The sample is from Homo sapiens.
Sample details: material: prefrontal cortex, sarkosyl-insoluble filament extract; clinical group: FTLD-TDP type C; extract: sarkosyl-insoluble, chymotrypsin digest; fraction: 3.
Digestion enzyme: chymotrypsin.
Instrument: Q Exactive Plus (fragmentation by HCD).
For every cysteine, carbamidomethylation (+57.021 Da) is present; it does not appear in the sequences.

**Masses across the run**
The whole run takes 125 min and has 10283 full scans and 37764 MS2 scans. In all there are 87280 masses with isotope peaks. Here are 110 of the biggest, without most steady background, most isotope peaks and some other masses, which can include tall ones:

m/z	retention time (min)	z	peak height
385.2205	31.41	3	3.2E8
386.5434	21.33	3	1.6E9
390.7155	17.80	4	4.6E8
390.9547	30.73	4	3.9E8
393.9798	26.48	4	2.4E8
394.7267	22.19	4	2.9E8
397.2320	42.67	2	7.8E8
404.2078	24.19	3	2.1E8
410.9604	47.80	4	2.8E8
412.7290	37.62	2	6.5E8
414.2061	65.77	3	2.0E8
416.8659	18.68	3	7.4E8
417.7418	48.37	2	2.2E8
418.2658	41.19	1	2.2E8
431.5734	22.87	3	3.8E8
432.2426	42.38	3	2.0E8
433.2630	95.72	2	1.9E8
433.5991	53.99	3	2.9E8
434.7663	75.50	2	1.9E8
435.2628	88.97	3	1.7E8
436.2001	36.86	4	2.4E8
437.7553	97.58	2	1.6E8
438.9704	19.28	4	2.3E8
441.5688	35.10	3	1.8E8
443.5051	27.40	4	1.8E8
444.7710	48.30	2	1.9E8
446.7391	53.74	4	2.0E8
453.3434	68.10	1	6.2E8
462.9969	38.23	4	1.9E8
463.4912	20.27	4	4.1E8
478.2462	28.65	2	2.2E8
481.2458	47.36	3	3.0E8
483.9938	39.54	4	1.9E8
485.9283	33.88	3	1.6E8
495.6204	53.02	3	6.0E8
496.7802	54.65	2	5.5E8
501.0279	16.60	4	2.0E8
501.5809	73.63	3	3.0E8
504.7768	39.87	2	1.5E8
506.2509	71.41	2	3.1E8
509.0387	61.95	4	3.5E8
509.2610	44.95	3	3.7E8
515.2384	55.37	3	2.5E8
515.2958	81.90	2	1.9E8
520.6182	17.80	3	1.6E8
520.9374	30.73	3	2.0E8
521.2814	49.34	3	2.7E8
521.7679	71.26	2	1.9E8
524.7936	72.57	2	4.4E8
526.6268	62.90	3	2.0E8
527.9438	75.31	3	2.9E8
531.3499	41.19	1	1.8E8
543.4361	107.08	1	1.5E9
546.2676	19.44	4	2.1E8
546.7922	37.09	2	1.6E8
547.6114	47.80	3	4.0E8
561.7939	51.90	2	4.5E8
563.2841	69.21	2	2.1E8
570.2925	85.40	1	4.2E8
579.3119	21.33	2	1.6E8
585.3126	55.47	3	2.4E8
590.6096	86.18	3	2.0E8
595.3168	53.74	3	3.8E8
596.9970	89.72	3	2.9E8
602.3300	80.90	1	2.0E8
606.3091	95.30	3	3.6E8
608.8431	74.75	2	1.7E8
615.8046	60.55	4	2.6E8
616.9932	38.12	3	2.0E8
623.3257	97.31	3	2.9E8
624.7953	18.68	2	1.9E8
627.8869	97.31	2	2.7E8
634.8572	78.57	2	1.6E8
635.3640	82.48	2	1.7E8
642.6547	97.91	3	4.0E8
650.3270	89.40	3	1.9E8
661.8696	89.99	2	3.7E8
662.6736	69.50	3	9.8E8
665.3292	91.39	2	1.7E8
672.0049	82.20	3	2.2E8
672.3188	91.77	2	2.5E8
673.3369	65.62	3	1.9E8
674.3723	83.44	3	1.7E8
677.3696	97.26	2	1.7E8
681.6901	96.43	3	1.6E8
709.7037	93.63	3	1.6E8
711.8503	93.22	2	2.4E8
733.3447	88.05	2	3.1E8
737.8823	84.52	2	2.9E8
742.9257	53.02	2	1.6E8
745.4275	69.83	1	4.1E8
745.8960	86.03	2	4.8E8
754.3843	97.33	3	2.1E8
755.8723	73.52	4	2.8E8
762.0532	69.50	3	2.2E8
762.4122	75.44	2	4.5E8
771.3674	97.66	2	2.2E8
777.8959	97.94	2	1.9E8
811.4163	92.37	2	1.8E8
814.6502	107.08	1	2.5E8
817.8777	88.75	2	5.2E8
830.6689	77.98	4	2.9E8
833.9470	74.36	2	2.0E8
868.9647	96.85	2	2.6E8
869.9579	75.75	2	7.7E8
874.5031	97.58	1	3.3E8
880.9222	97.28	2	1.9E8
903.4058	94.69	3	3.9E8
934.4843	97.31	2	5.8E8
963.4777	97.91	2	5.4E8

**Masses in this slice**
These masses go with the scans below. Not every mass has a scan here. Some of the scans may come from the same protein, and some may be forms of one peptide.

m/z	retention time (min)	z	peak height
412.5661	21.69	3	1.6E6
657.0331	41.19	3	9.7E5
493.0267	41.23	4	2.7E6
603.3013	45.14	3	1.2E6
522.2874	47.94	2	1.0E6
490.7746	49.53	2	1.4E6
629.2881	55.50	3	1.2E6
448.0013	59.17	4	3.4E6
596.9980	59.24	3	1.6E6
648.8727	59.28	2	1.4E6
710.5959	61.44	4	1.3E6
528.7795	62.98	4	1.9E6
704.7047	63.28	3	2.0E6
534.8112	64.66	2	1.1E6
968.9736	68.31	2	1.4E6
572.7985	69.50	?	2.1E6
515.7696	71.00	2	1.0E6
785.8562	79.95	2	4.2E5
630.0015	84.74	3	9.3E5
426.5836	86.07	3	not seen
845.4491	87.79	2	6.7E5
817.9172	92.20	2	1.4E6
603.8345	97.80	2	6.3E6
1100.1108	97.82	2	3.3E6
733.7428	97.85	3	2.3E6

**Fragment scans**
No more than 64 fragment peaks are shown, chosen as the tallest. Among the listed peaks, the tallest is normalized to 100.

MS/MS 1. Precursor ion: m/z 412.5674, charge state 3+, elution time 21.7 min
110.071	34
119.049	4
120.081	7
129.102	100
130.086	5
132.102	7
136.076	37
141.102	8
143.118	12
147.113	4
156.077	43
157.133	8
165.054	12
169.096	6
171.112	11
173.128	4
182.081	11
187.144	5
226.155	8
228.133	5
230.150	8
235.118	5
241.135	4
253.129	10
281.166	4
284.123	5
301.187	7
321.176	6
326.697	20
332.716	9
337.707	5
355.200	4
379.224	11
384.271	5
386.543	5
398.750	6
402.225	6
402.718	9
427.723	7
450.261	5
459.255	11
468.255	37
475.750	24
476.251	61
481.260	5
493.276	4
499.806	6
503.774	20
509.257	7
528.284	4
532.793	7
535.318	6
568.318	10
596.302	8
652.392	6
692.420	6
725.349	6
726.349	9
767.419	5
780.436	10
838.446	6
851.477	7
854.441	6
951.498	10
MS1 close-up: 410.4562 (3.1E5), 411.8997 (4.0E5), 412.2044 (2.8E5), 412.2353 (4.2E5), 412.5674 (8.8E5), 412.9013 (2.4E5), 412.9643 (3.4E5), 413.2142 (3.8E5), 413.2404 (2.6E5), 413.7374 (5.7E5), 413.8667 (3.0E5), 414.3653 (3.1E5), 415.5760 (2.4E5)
Ranking:
  TKAPADLRGVAH	99%
Protein: Complement C4-B (C4B, P0C0L5)
Fragment assignments:
156.08 y(1)+
652.39 y(6)+
326.70 y(6)++
767.42 y(7)+
838.45 y(8)+
468.26 y(9)++
503.77 y(10)++
230.15 b(2)+
301.19 b(3)+
459.26 y(9)-H2O++
228.13 int GVA
284.12 int PAD
110.07 imm. H

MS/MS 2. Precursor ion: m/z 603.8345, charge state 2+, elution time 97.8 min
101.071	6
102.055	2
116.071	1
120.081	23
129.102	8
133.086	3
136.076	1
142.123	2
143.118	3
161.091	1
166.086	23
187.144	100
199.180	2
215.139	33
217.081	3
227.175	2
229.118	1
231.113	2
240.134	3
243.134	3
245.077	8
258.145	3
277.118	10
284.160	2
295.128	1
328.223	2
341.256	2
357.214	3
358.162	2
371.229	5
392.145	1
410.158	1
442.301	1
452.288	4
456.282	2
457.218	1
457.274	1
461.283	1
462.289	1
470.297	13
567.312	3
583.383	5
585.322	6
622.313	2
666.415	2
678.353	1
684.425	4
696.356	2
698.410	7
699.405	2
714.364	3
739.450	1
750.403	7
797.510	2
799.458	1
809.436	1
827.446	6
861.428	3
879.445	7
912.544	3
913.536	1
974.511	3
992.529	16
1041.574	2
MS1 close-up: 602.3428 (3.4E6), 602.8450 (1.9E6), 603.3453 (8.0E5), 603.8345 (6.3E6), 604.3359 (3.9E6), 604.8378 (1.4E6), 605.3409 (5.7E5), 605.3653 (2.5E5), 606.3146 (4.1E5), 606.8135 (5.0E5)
Ranking:
  TLLEKVLDEF	99%
Protein: Synaptobrevin homolog YKT6 (YKT6, O15498)
Fragment assignments:
166.09 y(1)+
295.13 y(2)+
410.16 y(3)+
622.31 y(5)+
750.40 y(6)+
879.45 y(7)+
992.53 y(8)+
215.14 b(2)+
328.22 b(3)+
457.27 b(4)+
684.43 b(6)+
797.51 b(7)+
912.54 b(8)+
1041.57 b(9)+
277.12 y(2)-H2O+
392.15 y(3)-H2O+
861.43 y(7)-H2O+
974.51 y(8)-H2O+
666.42 b(6)-H2O+
187.14 a(2)+
199.18 int LL-CO
217.08 int DE-CO
227.18 int LL
229.12 int LD
240.13 int EK-H2O
243.13 int LE
245.08 int DE
258.15 int EK
341.26 int KVL
357.21 int EKV
358.16 int LDE
371.23 int LEK
456.28 int KVLD
470.30 int LEKV
102.06 imm. E
120.08 imm. F

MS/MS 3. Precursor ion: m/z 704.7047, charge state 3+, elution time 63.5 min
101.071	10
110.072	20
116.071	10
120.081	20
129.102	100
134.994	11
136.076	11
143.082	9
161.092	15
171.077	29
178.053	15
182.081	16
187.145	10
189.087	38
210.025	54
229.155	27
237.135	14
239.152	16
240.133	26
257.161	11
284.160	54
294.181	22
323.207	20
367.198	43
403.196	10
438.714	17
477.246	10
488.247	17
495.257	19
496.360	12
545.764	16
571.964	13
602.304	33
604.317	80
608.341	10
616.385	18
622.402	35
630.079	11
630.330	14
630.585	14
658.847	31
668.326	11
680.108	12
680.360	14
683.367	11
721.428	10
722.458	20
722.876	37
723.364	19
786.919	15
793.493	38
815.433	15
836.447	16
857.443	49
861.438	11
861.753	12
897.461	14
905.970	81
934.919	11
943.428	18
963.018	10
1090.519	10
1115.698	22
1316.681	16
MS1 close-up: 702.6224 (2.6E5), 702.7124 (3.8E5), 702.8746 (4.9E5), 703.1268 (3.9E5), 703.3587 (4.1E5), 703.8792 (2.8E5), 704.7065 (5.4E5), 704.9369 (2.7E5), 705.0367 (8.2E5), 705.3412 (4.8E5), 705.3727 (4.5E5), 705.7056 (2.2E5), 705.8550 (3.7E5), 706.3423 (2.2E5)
Ranking:
  STLPPETKDHAVDLIQKGY	99%
Protein: Complement C4-B (C4B, P0C0L5) (or a close relative)
Fragment assignments:
182.08 y(1)+
367.20 y(3)+
495.26 y(4)+
608.34 y(5)+
721.43 y(6)+
836.45 y(7)+
857.44 y(15)++
905.97 y(16)++
604.32 y(16)+++
189.09 b(2)+
477.25 y(4)-H2O+
897.46 y(16)-NH3++
171.08 b(2)-H2O+
284.16 b(3)-H2O+
161.09 a(2)+
668.33 int PPETKD
101.07 imm. Q
110.07 imm. H
136.08 imm. Y

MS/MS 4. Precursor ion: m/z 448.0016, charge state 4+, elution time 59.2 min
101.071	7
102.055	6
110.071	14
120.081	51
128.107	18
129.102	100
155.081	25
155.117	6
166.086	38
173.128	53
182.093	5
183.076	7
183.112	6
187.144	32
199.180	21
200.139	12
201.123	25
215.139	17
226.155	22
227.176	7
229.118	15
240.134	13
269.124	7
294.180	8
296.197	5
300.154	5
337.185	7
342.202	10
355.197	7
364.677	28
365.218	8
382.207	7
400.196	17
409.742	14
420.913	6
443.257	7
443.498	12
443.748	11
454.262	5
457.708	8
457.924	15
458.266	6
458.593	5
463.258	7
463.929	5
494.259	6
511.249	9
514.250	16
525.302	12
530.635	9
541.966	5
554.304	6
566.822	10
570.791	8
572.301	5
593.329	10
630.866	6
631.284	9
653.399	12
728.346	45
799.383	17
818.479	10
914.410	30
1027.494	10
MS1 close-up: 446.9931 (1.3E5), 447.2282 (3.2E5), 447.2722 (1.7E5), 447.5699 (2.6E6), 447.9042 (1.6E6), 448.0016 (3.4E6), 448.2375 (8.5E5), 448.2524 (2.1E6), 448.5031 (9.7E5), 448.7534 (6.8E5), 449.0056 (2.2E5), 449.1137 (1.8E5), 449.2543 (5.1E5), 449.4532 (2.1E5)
Ranking:
  QASIEKGGSLPKVEAKF	99%
Protein: Nucleophosmin (NPM1, P06748)
Fragment assignments:
166.09 y(1)+
294.18 y(2)+
365.22 y(3)+
183.11 y(3)++
494.26 y(4)+
593.33 y(5)+
818.48 y(7)+
409.74 y(7)++
566.82 y(11)++
630.87 y(12)++
420.91 y(12)+++
463.93 y(13)+++
530.64 y(15)+++
541.97 b(16)+++
182.09 b(2)-H2O+
183.08 b(2)-NH3+
269.12 b(3)-H2O+
382.21 b(4)-H2O+
511.25 b(5)-H2O+
101.07 a(1)+
443.50 precursor-H2O++++
443.75 precursor-NH3++++
300.15 int VEA
355.20 int GSLP
454.26 int PKVE
525.30 int PKVEA
653.40 int PKVEAK
102.06 imm. E
120.08 imm. F

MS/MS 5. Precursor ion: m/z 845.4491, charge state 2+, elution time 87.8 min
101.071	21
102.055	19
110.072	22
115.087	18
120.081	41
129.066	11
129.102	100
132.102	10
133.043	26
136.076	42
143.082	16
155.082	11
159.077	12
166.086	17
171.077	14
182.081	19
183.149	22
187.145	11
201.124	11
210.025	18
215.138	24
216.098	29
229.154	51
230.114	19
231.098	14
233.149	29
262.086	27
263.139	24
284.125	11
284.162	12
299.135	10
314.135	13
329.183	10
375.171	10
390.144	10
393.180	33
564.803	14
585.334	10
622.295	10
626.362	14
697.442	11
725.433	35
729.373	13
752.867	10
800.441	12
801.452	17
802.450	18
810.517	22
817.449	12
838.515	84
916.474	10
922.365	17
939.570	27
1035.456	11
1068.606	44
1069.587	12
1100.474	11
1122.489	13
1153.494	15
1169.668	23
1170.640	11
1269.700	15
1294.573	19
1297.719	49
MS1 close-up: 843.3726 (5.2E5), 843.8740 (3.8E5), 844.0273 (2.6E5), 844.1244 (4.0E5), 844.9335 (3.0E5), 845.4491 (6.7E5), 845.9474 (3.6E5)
Ranking:
  LRELNVITETQCTL	99%
Protein: PHD finger protein 10 (PHF10, Q8WUB8)
Fragment assignments:
132.10 y(1)+
233.15 y(2)+
393.18 y(3)+
622.30 y(5)+
626.36 b(5)+
725.43 b(6)+
838.52 b(7)+
939.57 b(8)+
1068.61 b(9)+
1169.67 b(10)+
585.33 b(10)++
1297.72 b(11)+
729.37 b(12)++
215.14 y(2)-H2O+
375.17 y(3)-H2O+
697.44 a(6)+
810.52 a(7)+
390.14 int TQC
101.07 imm. Q
102.06 imm. E
133.04 imm. C(cam)

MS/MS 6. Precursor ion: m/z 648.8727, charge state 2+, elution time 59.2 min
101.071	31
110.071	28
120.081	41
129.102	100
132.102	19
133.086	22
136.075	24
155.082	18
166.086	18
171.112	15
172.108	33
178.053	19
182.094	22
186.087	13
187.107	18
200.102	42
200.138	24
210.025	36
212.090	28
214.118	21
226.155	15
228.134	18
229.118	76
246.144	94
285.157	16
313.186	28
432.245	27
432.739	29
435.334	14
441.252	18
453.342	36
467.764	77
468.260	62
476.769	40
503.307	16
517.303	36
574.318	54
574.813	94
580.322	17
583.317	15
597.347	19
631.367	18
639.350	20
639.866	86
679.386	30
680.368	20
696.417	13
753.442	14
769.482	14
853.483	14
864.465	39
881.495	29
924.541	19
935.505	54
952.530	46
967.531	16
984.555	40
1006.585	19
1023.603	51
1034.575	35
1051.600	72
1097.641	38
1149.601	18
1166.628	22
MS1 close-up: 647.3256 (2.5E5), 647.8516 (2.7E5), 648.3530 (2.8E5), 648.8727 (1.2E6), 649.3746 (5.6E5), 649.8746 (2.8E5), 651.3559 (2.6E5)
Ranking:
  QAIQRVGQAVNL	99%
Protein: Alpha-catulin (CTNNAL1, Q9UBT7)
Fragment assignments:
132.10 y(1)+
246.14 y(2)+
984.56 y(9)+
1097.64 y(10)+
200.10 b(2)+
313.19 b(3)+
597.35 b(5)+
696.42 b(6)+
753.44 b(7)+
881.50 b(8)+
952.53 b(9)+
476.77 b(9)++
1051.60 b(10)+
228.13 y(2)-H2O+
229.12 y(2)-NH3+
967.53 y(9)-NH3+
182.09 b(2)-H2O+
580.32 b(5)-NH3+
679.39 b(6)-NH3+
864.47 b(8)-NH3+
432.25 b(8)-H2O++
432.74 b(8)-NH3++
935.51 b(9)-NH3+
467.76 b(9)-H2O++
468.26 b(9)-NH3++
1034.58 b(10)-NH3+
517.30 b(10)-H2O++
574.32 b(11)-H2O++
574.81 b(11)-NH3++
101.07 a(1)+
172.11 a(2)+
924.54 a(9)+
1023.60 a(10)+
639.87 precursor-H2O++
171.11 int AV
186.09 int GQ
214.12 int VN
285.16 int VGQ

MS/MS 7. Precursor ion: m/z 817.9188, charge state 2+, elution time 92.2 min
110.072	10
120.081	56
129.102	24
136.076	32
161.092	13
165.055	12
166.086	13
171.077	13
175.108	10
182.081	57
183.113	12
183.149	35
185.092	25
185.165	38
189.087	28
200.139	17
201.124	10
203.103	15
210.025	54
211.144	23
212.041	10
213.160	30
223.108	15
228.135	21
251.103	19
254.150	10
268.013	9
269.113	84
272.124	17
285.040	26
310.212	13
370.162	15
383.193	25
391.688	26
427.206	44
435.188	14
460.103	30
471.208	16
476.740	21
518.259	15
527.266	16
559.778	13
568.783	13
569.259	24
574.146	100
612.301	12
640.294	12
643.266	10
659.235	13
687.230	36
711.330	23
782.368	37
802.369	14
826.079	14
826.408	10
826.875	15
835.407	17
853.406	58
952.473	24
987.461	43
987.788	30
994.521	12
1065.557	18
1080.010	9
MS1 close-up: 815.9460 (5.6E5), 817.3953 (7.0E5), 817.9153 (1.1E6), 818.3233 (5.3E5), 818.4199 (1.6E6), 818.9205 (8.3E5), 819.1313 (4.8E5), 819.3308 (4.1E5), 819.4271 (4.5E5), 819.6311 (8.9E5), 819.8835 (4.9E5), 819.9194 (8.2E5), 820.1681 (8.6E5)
Ranking:
  VLPIGDADAAAAVTTSY	99%
Protein: MAP6 domain-containing protein 1 (MAP6D1, Q9H9H5)
Fragment assignments:
182.08 y(1)+
269.11 y(2)+
370.16 y(3)+
471.21 y(4)+
213.16 b(2)+
310.21 b(3)+
994.52 b(11)+
1065.56 b(12)+
251.10 y(2)-H2O+
185.17 a(2)+
383.19 int PIGD
569.26 int PIGDAD
136.08 imm. Y

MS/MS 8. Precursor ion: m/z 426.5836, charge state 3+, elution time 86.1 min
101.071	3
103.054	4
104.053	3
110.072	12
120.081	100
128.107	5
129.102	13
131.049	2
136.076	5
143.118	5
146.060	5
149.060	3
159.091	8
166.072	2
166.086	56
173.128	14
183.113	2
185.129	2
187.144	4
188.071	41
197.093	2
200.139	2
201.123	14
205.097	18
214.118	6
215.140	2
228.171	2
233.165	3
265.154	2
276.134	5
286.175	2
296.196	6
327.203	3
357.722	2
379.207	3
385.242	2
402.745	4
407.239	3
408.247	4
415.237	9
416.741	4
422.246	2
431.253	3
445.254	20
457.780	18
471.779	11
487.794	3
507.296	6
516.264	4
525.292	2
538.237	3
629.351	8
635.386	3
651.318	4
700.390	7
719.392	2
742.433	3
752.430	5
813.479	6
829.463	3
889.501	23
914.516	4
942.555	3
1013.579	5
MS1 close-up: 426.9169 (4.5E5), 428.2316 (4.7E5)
Ranking:
  VTIALHHGLAVF	99%
Protein: Complement C4-B (C4B, P0C0L5) (or a close relative)
Fragment assignments:
166.09 y(1)+
265.15 y(2)+
201.12 b(2)+
385.24 b(4)+
635.39 b(6)+
829.46 b(8)+
415.24 b(8)++
942.56 b(9)+
471.78 b(9)++
1013.58 b(10)+
507.30 b(10)++
183.11 b(2)-H2O+
296.20 b(3)-H2O+
173.13 a(2)+
185.13 int IA
187.14 int TI-CO
215.14 int TI
286.18 int TIA
379.21 int HGLA
110.07 imm. H
120.08 imm. F

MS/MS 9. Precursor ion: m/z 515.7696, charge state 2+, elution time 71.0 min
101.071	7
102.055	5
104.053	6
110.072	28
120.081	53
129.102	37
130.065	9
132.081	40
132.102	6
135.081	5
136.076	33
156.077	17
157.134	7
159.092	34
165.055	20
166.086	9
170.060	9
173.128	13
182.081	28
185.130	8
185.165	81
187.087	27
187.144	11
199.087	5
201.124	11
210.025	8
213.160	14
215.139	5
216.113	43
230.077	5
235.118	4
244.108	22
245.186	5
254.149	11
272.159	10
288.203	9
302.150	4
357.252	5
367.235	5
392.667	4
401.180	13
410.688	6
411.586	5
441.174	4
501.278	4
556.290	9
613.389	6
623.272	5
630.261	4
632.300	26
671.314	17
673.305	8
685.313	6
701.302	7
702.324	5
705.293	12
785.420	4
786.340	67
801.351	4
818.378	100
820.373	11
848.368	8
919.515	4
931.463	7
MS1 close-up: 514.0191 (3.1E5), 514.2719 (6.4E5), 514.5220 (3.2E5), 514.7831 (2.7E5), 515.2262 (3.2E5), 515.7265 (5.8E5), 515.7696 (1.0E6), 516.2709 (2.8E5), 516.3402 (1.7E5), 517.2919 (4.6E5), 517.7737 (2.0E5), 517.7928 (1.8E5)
Ranking:
  VIWDNDRL	90%
Protein: Retinoid-binding protein 7 (RBP7, Q96R05)
Fragment assignments:
132.10 y(1)+
288.20 y(2)+
632.30 y(5)+
818.38 y(6)+
931.46 y(7)+
213.16 b(2)+
801.35 y(6)-NH3+
401.18 y(6)-NH3++
185.17 a(2)+
159.09 imm. W

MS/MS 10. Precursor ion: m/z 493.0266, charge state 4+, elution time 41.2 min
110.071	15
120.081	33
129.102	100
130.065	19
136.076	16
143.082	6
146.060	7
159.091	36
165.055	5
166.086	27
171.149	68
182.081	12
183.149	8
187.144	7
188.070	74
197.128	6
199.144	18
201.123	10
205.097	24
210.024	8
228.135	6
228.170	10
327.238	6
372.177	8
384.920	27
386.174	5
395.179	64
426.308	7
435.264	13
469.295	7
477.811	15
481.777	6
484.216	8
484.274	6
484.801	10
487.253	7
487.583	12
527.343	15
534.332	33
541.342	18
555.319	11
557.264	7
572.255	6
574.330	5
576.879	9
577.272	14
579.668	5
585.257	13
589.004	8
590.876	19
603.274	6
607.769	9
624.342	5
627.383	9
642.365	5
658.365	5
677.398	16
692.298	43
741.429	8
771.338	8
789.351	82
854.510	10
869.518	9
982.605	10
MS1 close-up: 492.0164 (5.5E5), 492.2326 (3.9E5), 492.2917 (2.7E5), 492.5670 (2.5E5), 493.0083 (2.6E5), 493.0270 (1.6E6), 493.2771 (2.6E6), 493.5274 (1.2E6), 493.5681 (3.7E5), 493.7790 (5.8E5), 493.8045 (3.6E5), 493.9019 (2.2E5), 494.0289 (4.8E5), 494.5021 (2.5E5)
Ranking:
  VVKVQKKAADLPDRDTW	99%
Protein: Sodium- and chloride-dependent GABA transporter 1 (SLC6A1, P30531)
Fragment assignments:
205.10 y(1)+
577.27 y(4)+
692.30 y(5)+
789.35 y(6)+
395.18 y(6)++
199.14 b(2)+
327.24 b(3)+
426.31 b(4)+
534.33 b(10)++
590.88 b(11)++
555.32 b(15)+++
589.00 b(16)+++
771.34 y(6)-H2O+
386.17 y(6)-H2O++
171.15 a(2)+
143.08 int AA
228.14 int VQ
228.17 int VK
484.22 int PDRD
585.26 int PDRDT
159.09 imm. W

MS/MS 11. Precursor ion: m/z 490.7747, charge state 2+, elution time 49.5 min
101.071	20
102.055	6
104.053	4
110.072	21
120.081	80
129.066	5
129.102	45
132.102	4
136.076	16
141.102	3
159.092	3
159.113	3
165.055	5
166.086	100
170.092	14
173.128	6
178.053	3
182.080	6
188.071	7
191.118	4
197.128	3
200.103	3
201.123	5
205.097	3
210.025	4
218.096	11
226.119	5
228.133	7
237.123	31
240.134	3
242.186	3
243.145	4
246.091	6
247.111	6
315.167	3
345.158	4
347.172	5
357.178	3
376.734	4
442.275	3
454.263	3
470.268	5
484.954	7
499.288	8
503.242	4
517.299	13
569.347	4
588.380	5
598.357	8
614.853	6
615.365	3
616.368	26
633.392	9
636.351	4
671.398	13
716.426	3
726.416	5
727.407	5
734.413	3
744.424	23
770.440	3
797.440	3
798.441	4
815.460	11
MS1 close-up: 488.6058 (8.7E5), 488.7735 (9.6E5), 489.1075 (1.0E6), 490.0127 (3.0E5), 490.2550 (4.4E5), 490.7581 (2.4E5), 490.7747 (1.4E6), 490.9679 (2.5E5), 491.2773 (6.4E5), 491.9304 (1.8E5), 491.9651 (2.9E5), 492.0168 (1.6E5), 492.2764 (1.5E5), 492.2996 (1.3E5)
Ranking:
  KLTSSVQAF	99%
Protein: Alpha-catulin (CTNNAL1, Q9UBT7)
Fragment assignments:
166.09 y(1)+
237.12 y(2)+
242.19 b(2)+
517.30 b(5)+
616.37 b(6)+
744.42 b(7)+
815.46 b(8)+
347.17 y(3)-H2O+
499.29 b(5)-H2O+
598.36 b(6)-H2O+
726.42 b(7)-H2O+
798.44 b(8)-NH3+
716.43 a(7)+
200.10 int QA
228.13 int VQ
315.17 int SVQ
101.07 imm. Q
120.08 imm. F

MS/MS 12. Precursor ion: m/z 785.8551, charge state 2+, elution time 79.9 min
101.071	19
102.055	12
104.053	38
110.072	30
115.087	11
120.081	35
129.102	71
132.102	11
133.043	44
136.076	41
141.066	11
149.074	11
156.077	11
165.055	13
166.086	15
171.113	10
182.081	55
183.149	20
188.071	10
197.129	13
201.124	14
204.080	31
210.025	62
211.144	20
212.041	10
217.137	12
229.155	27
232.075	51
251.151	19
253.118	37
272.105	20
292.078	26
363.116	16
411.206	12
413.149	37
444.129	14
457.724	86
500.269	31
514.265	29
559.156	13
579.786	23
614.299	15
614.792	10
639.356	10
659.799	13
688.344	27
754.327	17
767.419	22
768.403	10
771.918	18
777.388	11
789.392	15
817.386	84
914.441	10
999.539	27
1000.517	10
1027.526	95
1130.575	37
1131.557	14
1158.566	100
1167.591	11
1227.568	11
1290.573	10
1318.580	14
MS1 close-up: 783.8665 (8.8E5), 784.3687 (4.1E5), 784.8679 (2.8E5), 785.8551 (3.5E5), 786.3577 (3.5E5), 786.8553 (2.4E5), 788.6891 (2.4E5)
Ranking:
  LGRMTEEPLMCAY	99%
Protein: Medium-chain specific acyl-CoA dehydrogenase, mitochondrial (ACADM, P11310)
Fragment assignments:
182.08 y(1)+
253.12 y(2)+
413.15 y(3)+
754.33 y(6)+
171.11 b(2)+
688.34 b(6)+
817.39 b(7)+
914.44 b(8)+
457.72 b(8)++
1027.53 b(9)+
514.27 b(9)++
1158.57 b(10)+
579.79 b(10)++
659.80 b(11)++
789.39 a(7)+
1130.58 a(10)+
183.15 int PL-CO
204.08 int CA-CO
211.14 int PL
232.08 int CA
292.08 int MC
363.12 int MCA
102.06 imm. E
104.05 imm. M
133.04 imm. C(cam)
136.08 imm. Y

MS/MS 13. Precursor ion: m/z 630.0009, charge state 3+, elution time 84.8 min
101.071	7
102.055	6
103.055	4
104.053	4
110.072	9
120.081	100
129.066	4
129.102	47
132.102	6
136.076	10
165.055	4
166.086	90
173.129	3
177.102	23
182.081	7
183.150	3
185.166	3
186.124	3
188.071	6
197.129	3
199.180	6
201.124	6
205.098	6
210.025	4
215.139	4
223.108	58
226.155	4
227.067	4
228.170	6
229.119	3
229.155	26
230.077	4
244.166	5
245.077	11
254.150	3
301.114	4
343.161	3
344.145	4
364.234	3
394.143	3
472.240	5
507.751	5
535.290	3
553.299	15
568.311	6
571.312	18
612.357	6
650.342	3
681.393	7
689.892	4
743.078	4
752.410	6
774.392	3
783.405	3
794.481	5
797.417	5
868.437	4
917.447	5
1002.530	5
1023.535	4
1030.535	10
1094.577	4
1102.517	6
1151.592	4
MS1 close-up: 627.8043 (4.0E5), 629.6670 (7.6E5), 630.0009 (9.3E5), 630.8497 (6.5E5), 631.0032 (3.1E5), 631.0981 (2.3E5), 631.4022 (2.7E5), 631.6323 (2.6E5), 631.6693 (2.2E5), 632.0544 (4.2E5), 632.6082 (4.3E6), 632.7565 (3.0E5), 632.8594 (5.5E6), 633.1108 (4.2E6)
Ranking:
  EDVKVPKENVLIGDGAGF as its M+1 isotope	90%
Protein: Medium-chain specific acyl-CoA dehydrogenase, mitochondrial (ACADM, P11310)
Fragment assignments:
166.09 y(1)+
223.11 y(2)+
245.08 b(2)+
344.15 b(3)+
472.24 b(4)+
571.31 b(5)+
205.10 y(2)-H2O+
227.07 b(2)-H2O+
553.30 b(5)-H2O+
102.06 a(1)+
101.07 int GA-CO
129.07 int GA
197.13 int VP
226.16 int PK
228.17 int VK
230.08 int GDG
301.11 int GDGA
343.16 int ENV
568.31 int PKENV
681.39 int PKENVL
120.08 imm. F

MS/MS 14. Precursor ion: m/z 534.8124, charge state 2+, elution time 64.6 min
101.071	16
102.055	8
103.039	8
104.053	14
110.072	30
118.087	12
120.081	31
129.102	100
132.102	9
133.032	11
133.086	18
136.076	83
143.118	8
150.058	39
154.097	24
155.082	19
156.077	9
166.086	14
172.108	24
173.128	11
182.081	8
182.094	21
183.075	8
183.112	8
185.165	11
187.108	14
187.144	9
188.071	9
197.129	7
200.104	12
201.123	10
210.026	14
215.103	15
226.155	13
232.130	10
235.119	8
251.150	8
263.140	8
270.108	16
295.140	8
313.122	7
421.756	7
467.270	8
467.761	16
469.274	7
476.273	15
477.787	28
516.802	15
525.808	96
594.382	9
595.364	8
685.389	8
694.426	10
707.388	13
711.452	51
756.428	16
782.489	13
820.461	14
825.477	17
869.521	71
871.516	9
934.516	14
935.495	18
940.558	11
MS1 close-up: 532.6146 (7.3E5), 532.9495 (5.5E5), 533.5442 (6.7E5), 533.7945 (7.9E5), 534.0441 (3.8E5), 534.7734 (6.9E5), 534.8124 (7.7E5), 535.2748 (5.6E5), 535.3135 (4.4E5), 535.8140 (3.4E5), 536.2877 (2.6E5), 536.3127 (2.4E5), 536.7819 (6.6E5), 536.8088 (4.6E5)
Ranking:
  QASAPRILNV	98%
Protein: MAP6 domain-containing protein 1 (MAP6D1, Q9H9H5)
Fragment assignments:
118.09 y(1)+
232.13 y(2)+
711.45 y(6)+
782.49 y(7)+
869.52 y(8)+
940.56 y(9)+
200.10 b(2)+
476.27 b(9)++
215.10 y(2)-NH3+
694.43 y(6)-NH3+
182.09 b(2)-H2O+
183.08 b(2)-NH3+
270.11 b(3)-NH3+
707.39 b(7)-NH3+
820.46 b(8)-NH3+
934.52 b(9)-NH3+
467.27 b(9)-H2O++
467.76 b(9)-NH3++
101.07 a(1)+
172.11 a(2)+
525.81 precursor-H2O++

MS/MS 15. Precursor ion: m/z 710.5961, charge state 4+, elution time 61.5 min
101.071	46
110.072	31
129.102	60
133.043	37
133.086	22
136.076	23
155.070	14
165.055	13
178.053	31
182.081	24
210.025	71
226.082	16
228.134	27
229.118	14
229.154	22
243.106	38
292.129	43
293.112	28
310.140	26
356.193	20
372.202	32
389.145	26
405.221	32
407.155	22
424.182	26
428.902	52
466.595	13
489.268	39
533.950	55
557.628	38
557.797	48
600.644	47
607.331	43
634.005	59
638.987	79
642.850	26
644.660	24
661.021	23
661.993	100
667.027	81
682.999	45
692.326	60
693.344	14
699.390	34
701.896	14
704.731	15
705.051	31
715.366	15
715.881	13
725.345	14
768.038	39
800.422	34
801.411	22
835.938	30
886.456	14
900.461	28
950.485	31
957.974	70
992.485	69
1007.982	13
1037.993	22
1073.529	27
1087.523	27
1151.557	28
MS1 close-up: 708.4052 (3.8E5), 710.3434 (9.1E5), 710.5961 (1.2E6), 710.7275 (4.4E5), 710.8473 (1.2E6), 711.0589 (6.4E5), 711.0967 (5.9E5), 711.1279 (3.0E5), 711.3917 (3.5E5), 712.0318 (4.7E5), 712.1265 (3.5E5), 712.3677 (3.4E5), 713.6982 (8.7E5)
Ranking:
  RRPTIESHHVAISDAEDCVQLNQY as its M+1 isotope	99%
Protein: Calcium/calmodulin-dependent protein kinase kinase 1 (CAMKK1, Q8N5S9)
Fragment assignments:
182.08 y(1)+
310.14 y(2)+
424.18 y(3)+
489.27 b(8)++
557.80 b(9)++
372.20 b(9)+++
607.33 b(10)++
405.22 b(10)+++
642.85 b(11)++
428.90 b(11)+++
699.39 b(12)++
466.60 b(12)+++
800.42 b(14)++
533.95 b(14)+++
835.94 b(15)++
557.63 b(15)+++
900.46 b(16)++
600.64 b(16)+++
957.97 b(17)++
638.99 b(17)+++
1037.99 b(18)++
692.33 b(18)+++
1087.52 b(19)++
725.35 b(19)+++
1151.56 b(20)++
768.04 b(20)+++
292.13 y(2)-H2O+
293.11 y(2)-NH3+
407.16 y(3)-NH3+
228.13 int VQ
243.11 int NQ
356.19 int QLN
101.07 imm. Q
110.07 imm. H
133.04 imm. C(cam)
136.08 imm. Y

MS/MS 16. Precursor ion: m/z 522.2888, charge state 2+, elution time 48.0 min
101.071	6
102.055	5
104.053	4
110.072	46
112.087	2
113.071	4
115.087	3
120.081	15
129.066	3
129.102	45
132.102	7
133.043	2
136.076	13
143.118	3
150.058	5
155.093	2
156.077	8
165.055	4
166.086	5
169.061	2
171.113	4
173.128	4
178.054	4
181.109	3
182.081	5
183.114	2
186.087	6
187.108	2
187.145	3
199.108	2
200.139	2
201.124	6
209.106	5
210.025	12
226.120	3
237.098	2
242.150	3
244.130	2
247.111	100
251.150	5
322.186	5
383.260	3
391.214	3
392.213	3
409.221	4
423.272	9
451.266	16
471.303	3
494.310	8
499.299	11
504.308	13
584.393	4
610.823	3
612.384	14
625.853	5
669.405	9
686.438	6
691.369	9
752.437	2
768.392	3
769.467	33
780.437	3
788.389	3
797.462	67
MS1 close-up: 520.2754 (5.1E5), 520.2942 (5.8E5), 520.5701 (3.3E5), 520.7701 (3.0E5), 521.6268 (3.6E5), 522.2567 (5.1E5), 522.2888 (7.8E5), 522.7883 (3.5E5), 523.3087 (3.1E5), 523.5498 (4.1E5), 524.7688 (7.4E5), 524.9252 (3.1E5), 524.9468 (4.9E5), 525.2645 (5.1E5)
Ranking:
  RQTIIGQPM	99%
Protein: Tripartite motif-containing protein 2 (TRIM2, Q9C040)
Fragment assignments:
150.06 y(1)+
247.11 y(2)+
499.30 b(4)+
612.38 b(5)+
669.41 b(6)+
797.46 b(7)+
780.44 b(7)-NH3+
471.30 a(4)+
769.47 a(7)+
101.07 imm. Q
104.05 imm. M
112.09 imm. R-NH3

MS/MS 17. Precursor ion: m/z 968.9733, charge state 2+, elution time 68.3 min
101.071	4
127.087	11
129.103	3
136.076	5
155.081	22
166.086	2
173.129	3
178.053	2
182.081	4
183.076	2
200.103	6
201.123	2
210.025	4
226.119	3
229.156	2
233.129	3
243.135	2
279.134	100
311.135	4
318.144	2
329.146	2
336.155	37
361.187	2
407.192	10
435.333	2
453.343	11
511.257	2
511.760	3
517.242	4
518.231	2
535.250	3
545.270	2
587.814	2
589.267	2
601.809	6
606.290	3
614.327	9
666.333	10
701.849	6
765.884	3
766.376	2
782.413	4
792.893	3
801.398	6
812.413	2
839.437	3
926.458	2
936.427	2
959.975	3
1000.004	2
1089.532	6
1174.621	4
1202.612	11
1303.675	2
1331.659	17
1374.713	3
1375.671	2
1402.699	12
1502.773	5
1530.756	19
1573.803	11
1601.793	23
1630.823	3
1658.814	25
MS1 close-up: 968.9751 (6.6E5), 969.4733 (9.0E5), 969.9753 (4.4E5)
Ranking:
  SLQERPAGSYLEAQAGPY	99%
Protein: Calcium/calmodulin-dependent protein kinase kinase 1 (CAMKK1, Q8N5S9)
Fragment assignments:
182.08 y(1)+
279.13 y(2)+
336.16 y(3)+
407.19 y(4)+
535.25 y(5)+
606.29 y(6)+
201.12 b(2)+
614.33 b(5)+
782.41 b(7)+
839.44 b(8)+
1089.53 b(10)+
545.27 b(10)++
1202.61 b(11)+
601.81 b(11)++
1331.66 b(12)+
666.33 b(12)++
1402.70 b(13)+
701.85 b(13)++
1530.76 b(14)+
765.88 b(14)++
1601.79 b(15)+
801.40 b(15)++
1658.81 b(16)+
318.14 y(3)-H2O+
589.27 y(6)-NH3+
792.89 b(15)-NH3++
173.13 a(2)+
1174.62 a(11)+
1573.80 a(15)+
1630.82 a(16)+
959.98 precursor-H2O++
127.09 int GP-CO
155.08 int GP
200.10 int AQ
226.12 int PAG
243.14 int LE
311.14 int EAQ-H2O
329.15 int EAQ
101.07 imm. Q
136.08 imm. Y

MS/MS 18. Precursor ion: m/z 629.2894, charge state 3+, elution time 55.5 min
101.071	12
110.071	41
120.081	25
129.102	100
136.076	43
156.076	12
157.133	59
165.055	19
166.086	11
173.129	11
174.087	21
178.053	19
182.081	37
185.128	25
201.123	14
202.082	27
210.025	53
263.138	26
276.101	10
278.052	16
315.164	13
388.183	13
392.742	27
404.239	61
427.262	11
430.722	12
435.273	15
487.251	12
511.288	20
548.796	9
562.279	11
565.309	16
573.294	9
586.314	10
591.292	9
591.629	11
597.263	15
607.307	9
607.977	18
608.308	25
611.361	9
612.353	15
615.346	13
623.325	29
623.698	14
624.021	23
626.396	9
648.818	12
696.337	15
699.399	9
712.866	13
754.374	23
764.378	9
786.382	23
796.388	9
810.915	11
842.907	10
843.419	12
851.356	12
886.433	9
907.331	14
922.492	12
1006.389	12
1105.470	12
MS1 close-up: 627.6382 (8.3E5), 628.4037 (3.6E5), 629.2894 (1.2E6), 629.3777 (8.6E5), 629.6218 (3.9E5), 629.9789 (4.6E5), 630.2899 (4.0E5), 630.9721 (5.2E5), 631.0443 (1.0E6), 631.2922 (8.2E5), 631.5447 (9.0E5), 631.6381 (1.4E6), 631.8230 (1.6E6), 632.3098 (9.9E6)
Ranking:
  ALTSDGHVVVADSGNHCF	90%
Protein: Tripartite motif-containing protein 2 (TRIM2, Q9C040)
Fragment assignments:
166.09 y(1)+
907.33 y(8)+
1006.39 y(9)+
1105.47 y(10)+
851.36 y(16)++
185.13 b(2)+
157.13 a(2)+
110.07 imm. H
120.08 imm. F

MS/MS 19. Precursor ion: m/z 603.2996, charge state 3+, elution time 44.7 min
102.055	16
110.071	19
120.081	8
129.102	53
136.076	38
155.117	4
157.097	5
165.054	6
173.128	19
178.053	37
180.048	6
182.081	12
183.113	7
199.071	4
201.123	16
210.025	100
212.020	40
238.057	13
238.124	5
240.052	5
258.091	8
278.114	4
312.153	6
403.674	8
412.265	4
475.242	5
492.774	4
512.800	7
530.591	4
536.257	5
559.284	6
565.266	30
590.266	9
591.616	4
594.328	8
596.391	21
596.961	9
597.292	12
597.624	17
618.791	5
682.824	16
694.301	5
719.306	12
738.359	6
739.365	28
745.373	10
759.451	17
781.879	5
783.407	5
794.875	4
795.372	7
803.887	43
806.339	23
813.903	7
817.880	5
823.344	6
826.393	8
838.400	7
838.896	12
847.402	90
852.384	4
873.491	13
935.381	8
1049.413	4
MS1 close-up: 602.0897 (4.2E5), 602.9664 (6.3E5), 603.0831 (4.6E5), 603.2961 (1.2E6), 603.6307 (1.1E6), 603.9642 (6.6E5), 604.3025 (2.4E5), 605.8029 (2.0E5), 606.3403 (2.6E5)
Ranking:
  GVVRLAYNESEDRHY	90%
Protein: Calcium/calmodulin-dependent protein kinase kinase 1 (CAMKK1, Q8N5S9)
Fragment assignments:
182.08 y(1)+
475.24 y(3)+
238.12 y(3)++
590.27 y(4)+
719.31 y(5)+
806.34 y(6)+
403.67 y(6)++
935.38 y(7)+
1049.41 y(8)+
826.39 y(13)++
157.10 b(2)+
412.27 b(4)+
596.39 b(6)+
759.45 b(7)+
873.49 b(8)+
745.37 b(13)++
813.90 b(14)++
817.88 y(13)-NH3++
492.77 b(9)-H2O++
129.10 a(2)+
597.29 precursor-H2O+++
597.62 precursor-NH3+++
102.06 imm. E
110.07 imm. H
136.08 imm. Y

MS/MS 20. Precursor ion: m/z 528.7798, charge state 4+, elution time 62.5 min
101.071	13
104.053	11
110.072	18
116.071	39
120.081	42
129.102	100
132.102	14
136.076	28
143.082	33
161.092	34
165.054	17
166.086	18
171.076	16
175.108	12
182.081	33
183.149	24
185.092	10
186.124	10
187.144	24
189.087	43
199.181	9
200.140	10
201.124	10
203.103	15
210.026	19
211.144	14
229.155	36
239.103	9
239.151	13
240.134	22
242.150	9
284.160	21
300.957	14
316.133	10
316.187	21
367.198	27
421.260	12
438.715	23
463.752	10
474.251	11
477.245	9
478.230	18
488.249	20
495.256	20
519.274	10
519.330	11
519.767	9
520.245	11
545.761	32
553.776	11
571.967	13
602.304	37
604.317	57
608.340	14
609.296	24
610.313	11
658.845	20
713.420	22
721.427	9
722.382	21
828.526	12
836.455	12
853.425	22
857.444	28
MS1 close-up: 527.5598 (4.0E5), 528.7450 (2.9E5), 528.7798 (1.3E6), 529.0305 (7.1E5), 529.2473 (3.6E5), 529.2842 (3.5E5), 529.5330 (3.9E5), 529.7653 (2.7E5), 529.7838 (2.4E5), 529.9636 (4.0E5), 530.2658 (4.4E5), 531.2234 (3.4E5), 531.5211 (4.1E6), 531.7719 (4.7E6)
Same neutral mass as scan 3, at another charge. The peaks in common include scan 3's y(1)+, y(3)+, y(4)+, y(5)+, y(6)+, y(7)+, y(15)++ and y(16)+++.
Ranking:
  STLPPETKDHAVDLIQKGY	99%
Protein: Complement C4-B (C4B, P0C0L5) (or a close relative)
Fragment assignments:
182.08 y(1)+
239.10 y(2)+
367.20 y(3)+
495.26 y(4)+
608.34 y(5)+
721.43 y(6)+
836.46 y(7)+
857.44 y(15)++
571.97 y(15)+++
604.32 y(16)+++
189.09 b(2)+
553.78 b(10)++
477.25 y(4)-H2O+
478.23 y(4)-NH3+
171.08 b(2)-H2O+
284.16 b(3)-H2O+
161.09 a(2)+
101.07 imm. Q
110.07 imm. H
136.08 imm. Y

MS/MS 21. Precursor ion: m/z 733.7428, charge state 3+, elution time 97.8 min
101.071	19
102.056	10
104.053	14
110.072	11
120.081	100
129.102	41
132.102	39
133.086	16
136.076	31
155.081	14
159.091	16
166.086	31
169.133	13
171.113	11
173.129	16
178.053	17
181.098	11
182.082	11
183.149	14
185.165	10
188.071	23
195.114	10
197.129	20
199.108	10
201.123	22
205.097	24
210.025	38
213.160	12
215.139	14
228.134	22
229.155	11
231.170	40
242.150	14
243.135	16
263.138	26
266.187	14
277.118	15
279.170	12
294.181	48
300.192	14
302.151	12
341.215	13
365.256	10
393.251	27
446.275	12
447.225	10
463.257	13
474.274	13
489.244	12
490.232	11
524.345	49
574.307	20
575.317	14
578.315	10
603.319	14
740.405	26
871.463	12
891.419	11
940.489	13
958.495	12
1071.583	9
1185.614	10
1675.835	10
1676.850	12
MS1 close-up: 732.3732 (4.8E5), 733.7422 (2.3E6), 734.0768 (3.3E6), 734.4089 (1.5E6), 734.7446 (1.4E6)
Ranking:
  KMSVQPTVSLGGFEITPPVVL	90%
Protein: Nucleophosmin (NPM1, P06748)
Fragment assignments:
132.10 y(1)+
231.17 y(2)+
524.35 y(5)+
574.31 b(5)+
871.46 b(8)+
958.50 b(9)+
1071.58 b(10)+
1185.61 b(12)+
213.16 y(2)-H2O+
940.49 b(9)-H2O+
228.13 int LGG
294.18 int PPV
300.19 int VSL
393.25 int PPVV
447.23 int GFEI
101.07 imm. Q
102.06 imm. E
104.05 imm. M
120.08 imm. F

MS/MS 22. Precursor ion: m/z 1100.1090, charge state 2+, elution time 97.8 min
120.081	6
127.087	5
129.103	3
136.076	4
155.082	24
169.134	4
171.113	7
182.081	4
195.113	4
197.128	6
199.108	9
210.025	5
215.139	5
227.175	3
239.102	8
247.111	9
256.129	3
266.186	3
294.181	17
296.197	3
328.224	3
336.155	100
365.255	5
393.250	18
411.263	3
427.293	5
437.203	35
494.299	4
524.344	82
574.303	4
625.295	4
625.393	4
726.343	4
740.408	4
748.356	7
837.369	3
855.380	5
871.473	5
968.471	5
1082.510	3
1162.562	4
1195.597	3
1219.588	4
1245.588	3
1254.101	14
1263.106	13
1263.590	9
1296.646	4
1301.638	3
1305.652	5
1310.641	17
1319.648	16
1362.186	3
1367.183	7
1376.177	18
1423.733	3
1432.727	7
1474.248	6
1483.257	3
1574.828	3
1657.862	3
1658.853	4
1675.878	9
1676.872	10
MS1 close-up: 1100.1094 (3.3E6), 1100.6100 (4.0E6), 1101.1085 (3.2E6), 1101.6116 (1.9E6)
Same neutral mass as scan 21, at another charge and at about the same time. Recurring here: that scan's b(5)+, b(8)+ and y(5)+.
Ranking:
  KMSVQPTVSLGGFEITPPVVL	90%
Protein: Nucleophosmin (NPM1, P06748)
Fragment assignments:
427.29 y(4)+
524.34 y(5)+
625.39 y(6)+
574.30 b(5)+
871.47 b(8)+
1574.83 b(15)+
1675.88 b(16)+
1657.86 b(16)-H2O+
1658.85 b(16)-NH3+
294.18 int PPV
296.20 int PVV
393.25 int PPVV
120.08 imm. F
1676.87 b(16)+ iso1

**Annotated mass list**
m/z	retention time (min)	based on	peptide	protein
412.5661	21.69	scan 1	TKAPADLRGVAH	C4B
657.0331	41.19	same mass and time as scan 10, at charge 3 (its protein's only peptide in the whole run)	VVKVQKKAADLPDRDTW	SLC6A1 (rests on one peptide)
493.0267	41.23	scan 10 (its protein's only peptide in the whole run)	VVKVQKKAADLPDRDTW	SLC6A1 (rests on one peptide)
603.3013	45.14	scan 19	GVVRLAYNESEDRHY	CAMKK1
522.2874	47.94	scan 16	RQTIIGQPM	TRIM2
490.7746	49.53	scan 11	KLTSSVQAF	CTNNAL1
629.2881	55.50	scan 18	ALTSDGHVVVADSGNHCF	TRIM2
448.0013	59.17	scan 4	QASIEKGGSLPKVEAKF	NPM1
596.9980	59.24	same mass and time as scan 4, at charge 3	QASIEKGGSLPKVEAKF	NPM1
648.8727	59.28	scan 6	QAIQRVGQAVNL	CTNNAL1
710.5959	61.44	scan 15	RRPTIESHHVAISDAEDCVQLNQY as its M+1 isotope	CAMKK1
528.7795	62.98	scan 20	STLPPETKDHAVDLIQKGY	C4B (or a close relative)
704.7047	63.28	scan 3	STLPPETKDHAVDLIQKGY	C4B (or a close relative)
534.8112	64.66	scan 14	QASAPRILNV	MAP6D1
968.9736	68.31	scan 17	SLQERPAGSYLEAQAGPY	CAMKK1
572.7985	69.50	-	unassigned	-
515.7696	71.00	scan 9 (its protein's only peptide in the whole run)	VIWDNDRL	RBP7 (rests on one peptide)
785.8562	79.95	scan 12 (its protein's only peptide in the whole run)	LGRMTEEPLMCAY	ACADM (rests on one peptide)
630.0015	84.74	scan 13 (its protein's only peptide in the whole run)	EDVKVPKENVLIGDGAGF as its M+1 isotope	ACADM (rests on one peptide)
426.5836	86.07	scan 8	VTIALHHGLAVF	C4B (or a close relative)
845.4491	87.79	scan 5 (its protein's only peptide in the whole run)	LRELNVITETQCTL	PHF10 (rests on one peptide)
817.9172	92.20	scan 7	VLPIGDADAAAAVTTSY	MAP6D1
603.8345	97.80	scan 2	TLLEKVLDEF	YKT6
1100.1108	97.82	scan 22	KMSVQPTVSLGGFEITPPVVL	NPM1
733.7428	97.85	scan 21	KMSVQPTVSLGGFEITPPVVL	NPM1

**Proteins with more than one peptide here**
- Scans 1, 3, 8 and 20: 3 peptides of Complement C4-B (C4B, P0C0L5). These scans cover residues 1035-1053, 1145-1156 and 1203-1214 of its 1744 residues. 2 of the peptides could also come from a close relative.
- Scans 4, 21 and 22: 2 peptides of Nucleophosmin (NPM1, P06748). These scans cover residues 80-100 and 252-268 of its 294 residues.
- Scans 6 and 11: 2 peptides of Alpha-catulin (CTNNAL1, Q9UBT7). These scans cover residues 66-77 and 636-644 of its 734 residues.
- Scans 7 and 14: 2 peptides of MAP6 domain-containing protein 1 (MAP6D1, Q9H9H5). These scans cover residues 117-133 and 190-199 of its 199 residues.
- Scans 12 and 13: 2 peptides of Medium-chain specific acyl-CoA dehydrogenase, mitochondrial (ACADM, P11310). These scans cover residues 146-158 and 253-270 of its 421 residues.
- Scans 15, 17 and 19: 3 peptides of Calcium/calmodulin-dependent protein kinase kinase 1 (CAMKK1, Q8N5S9). These scans cover residues 74-91, 105-128 and 140-154 of its 505 residues.
- Scans 16 and 18: 2 peptides of Tripartite motif-containing protein 2 (TRIM2, Q9C040). These scans cover residues 336-344 and 720-737 of its 744 residues.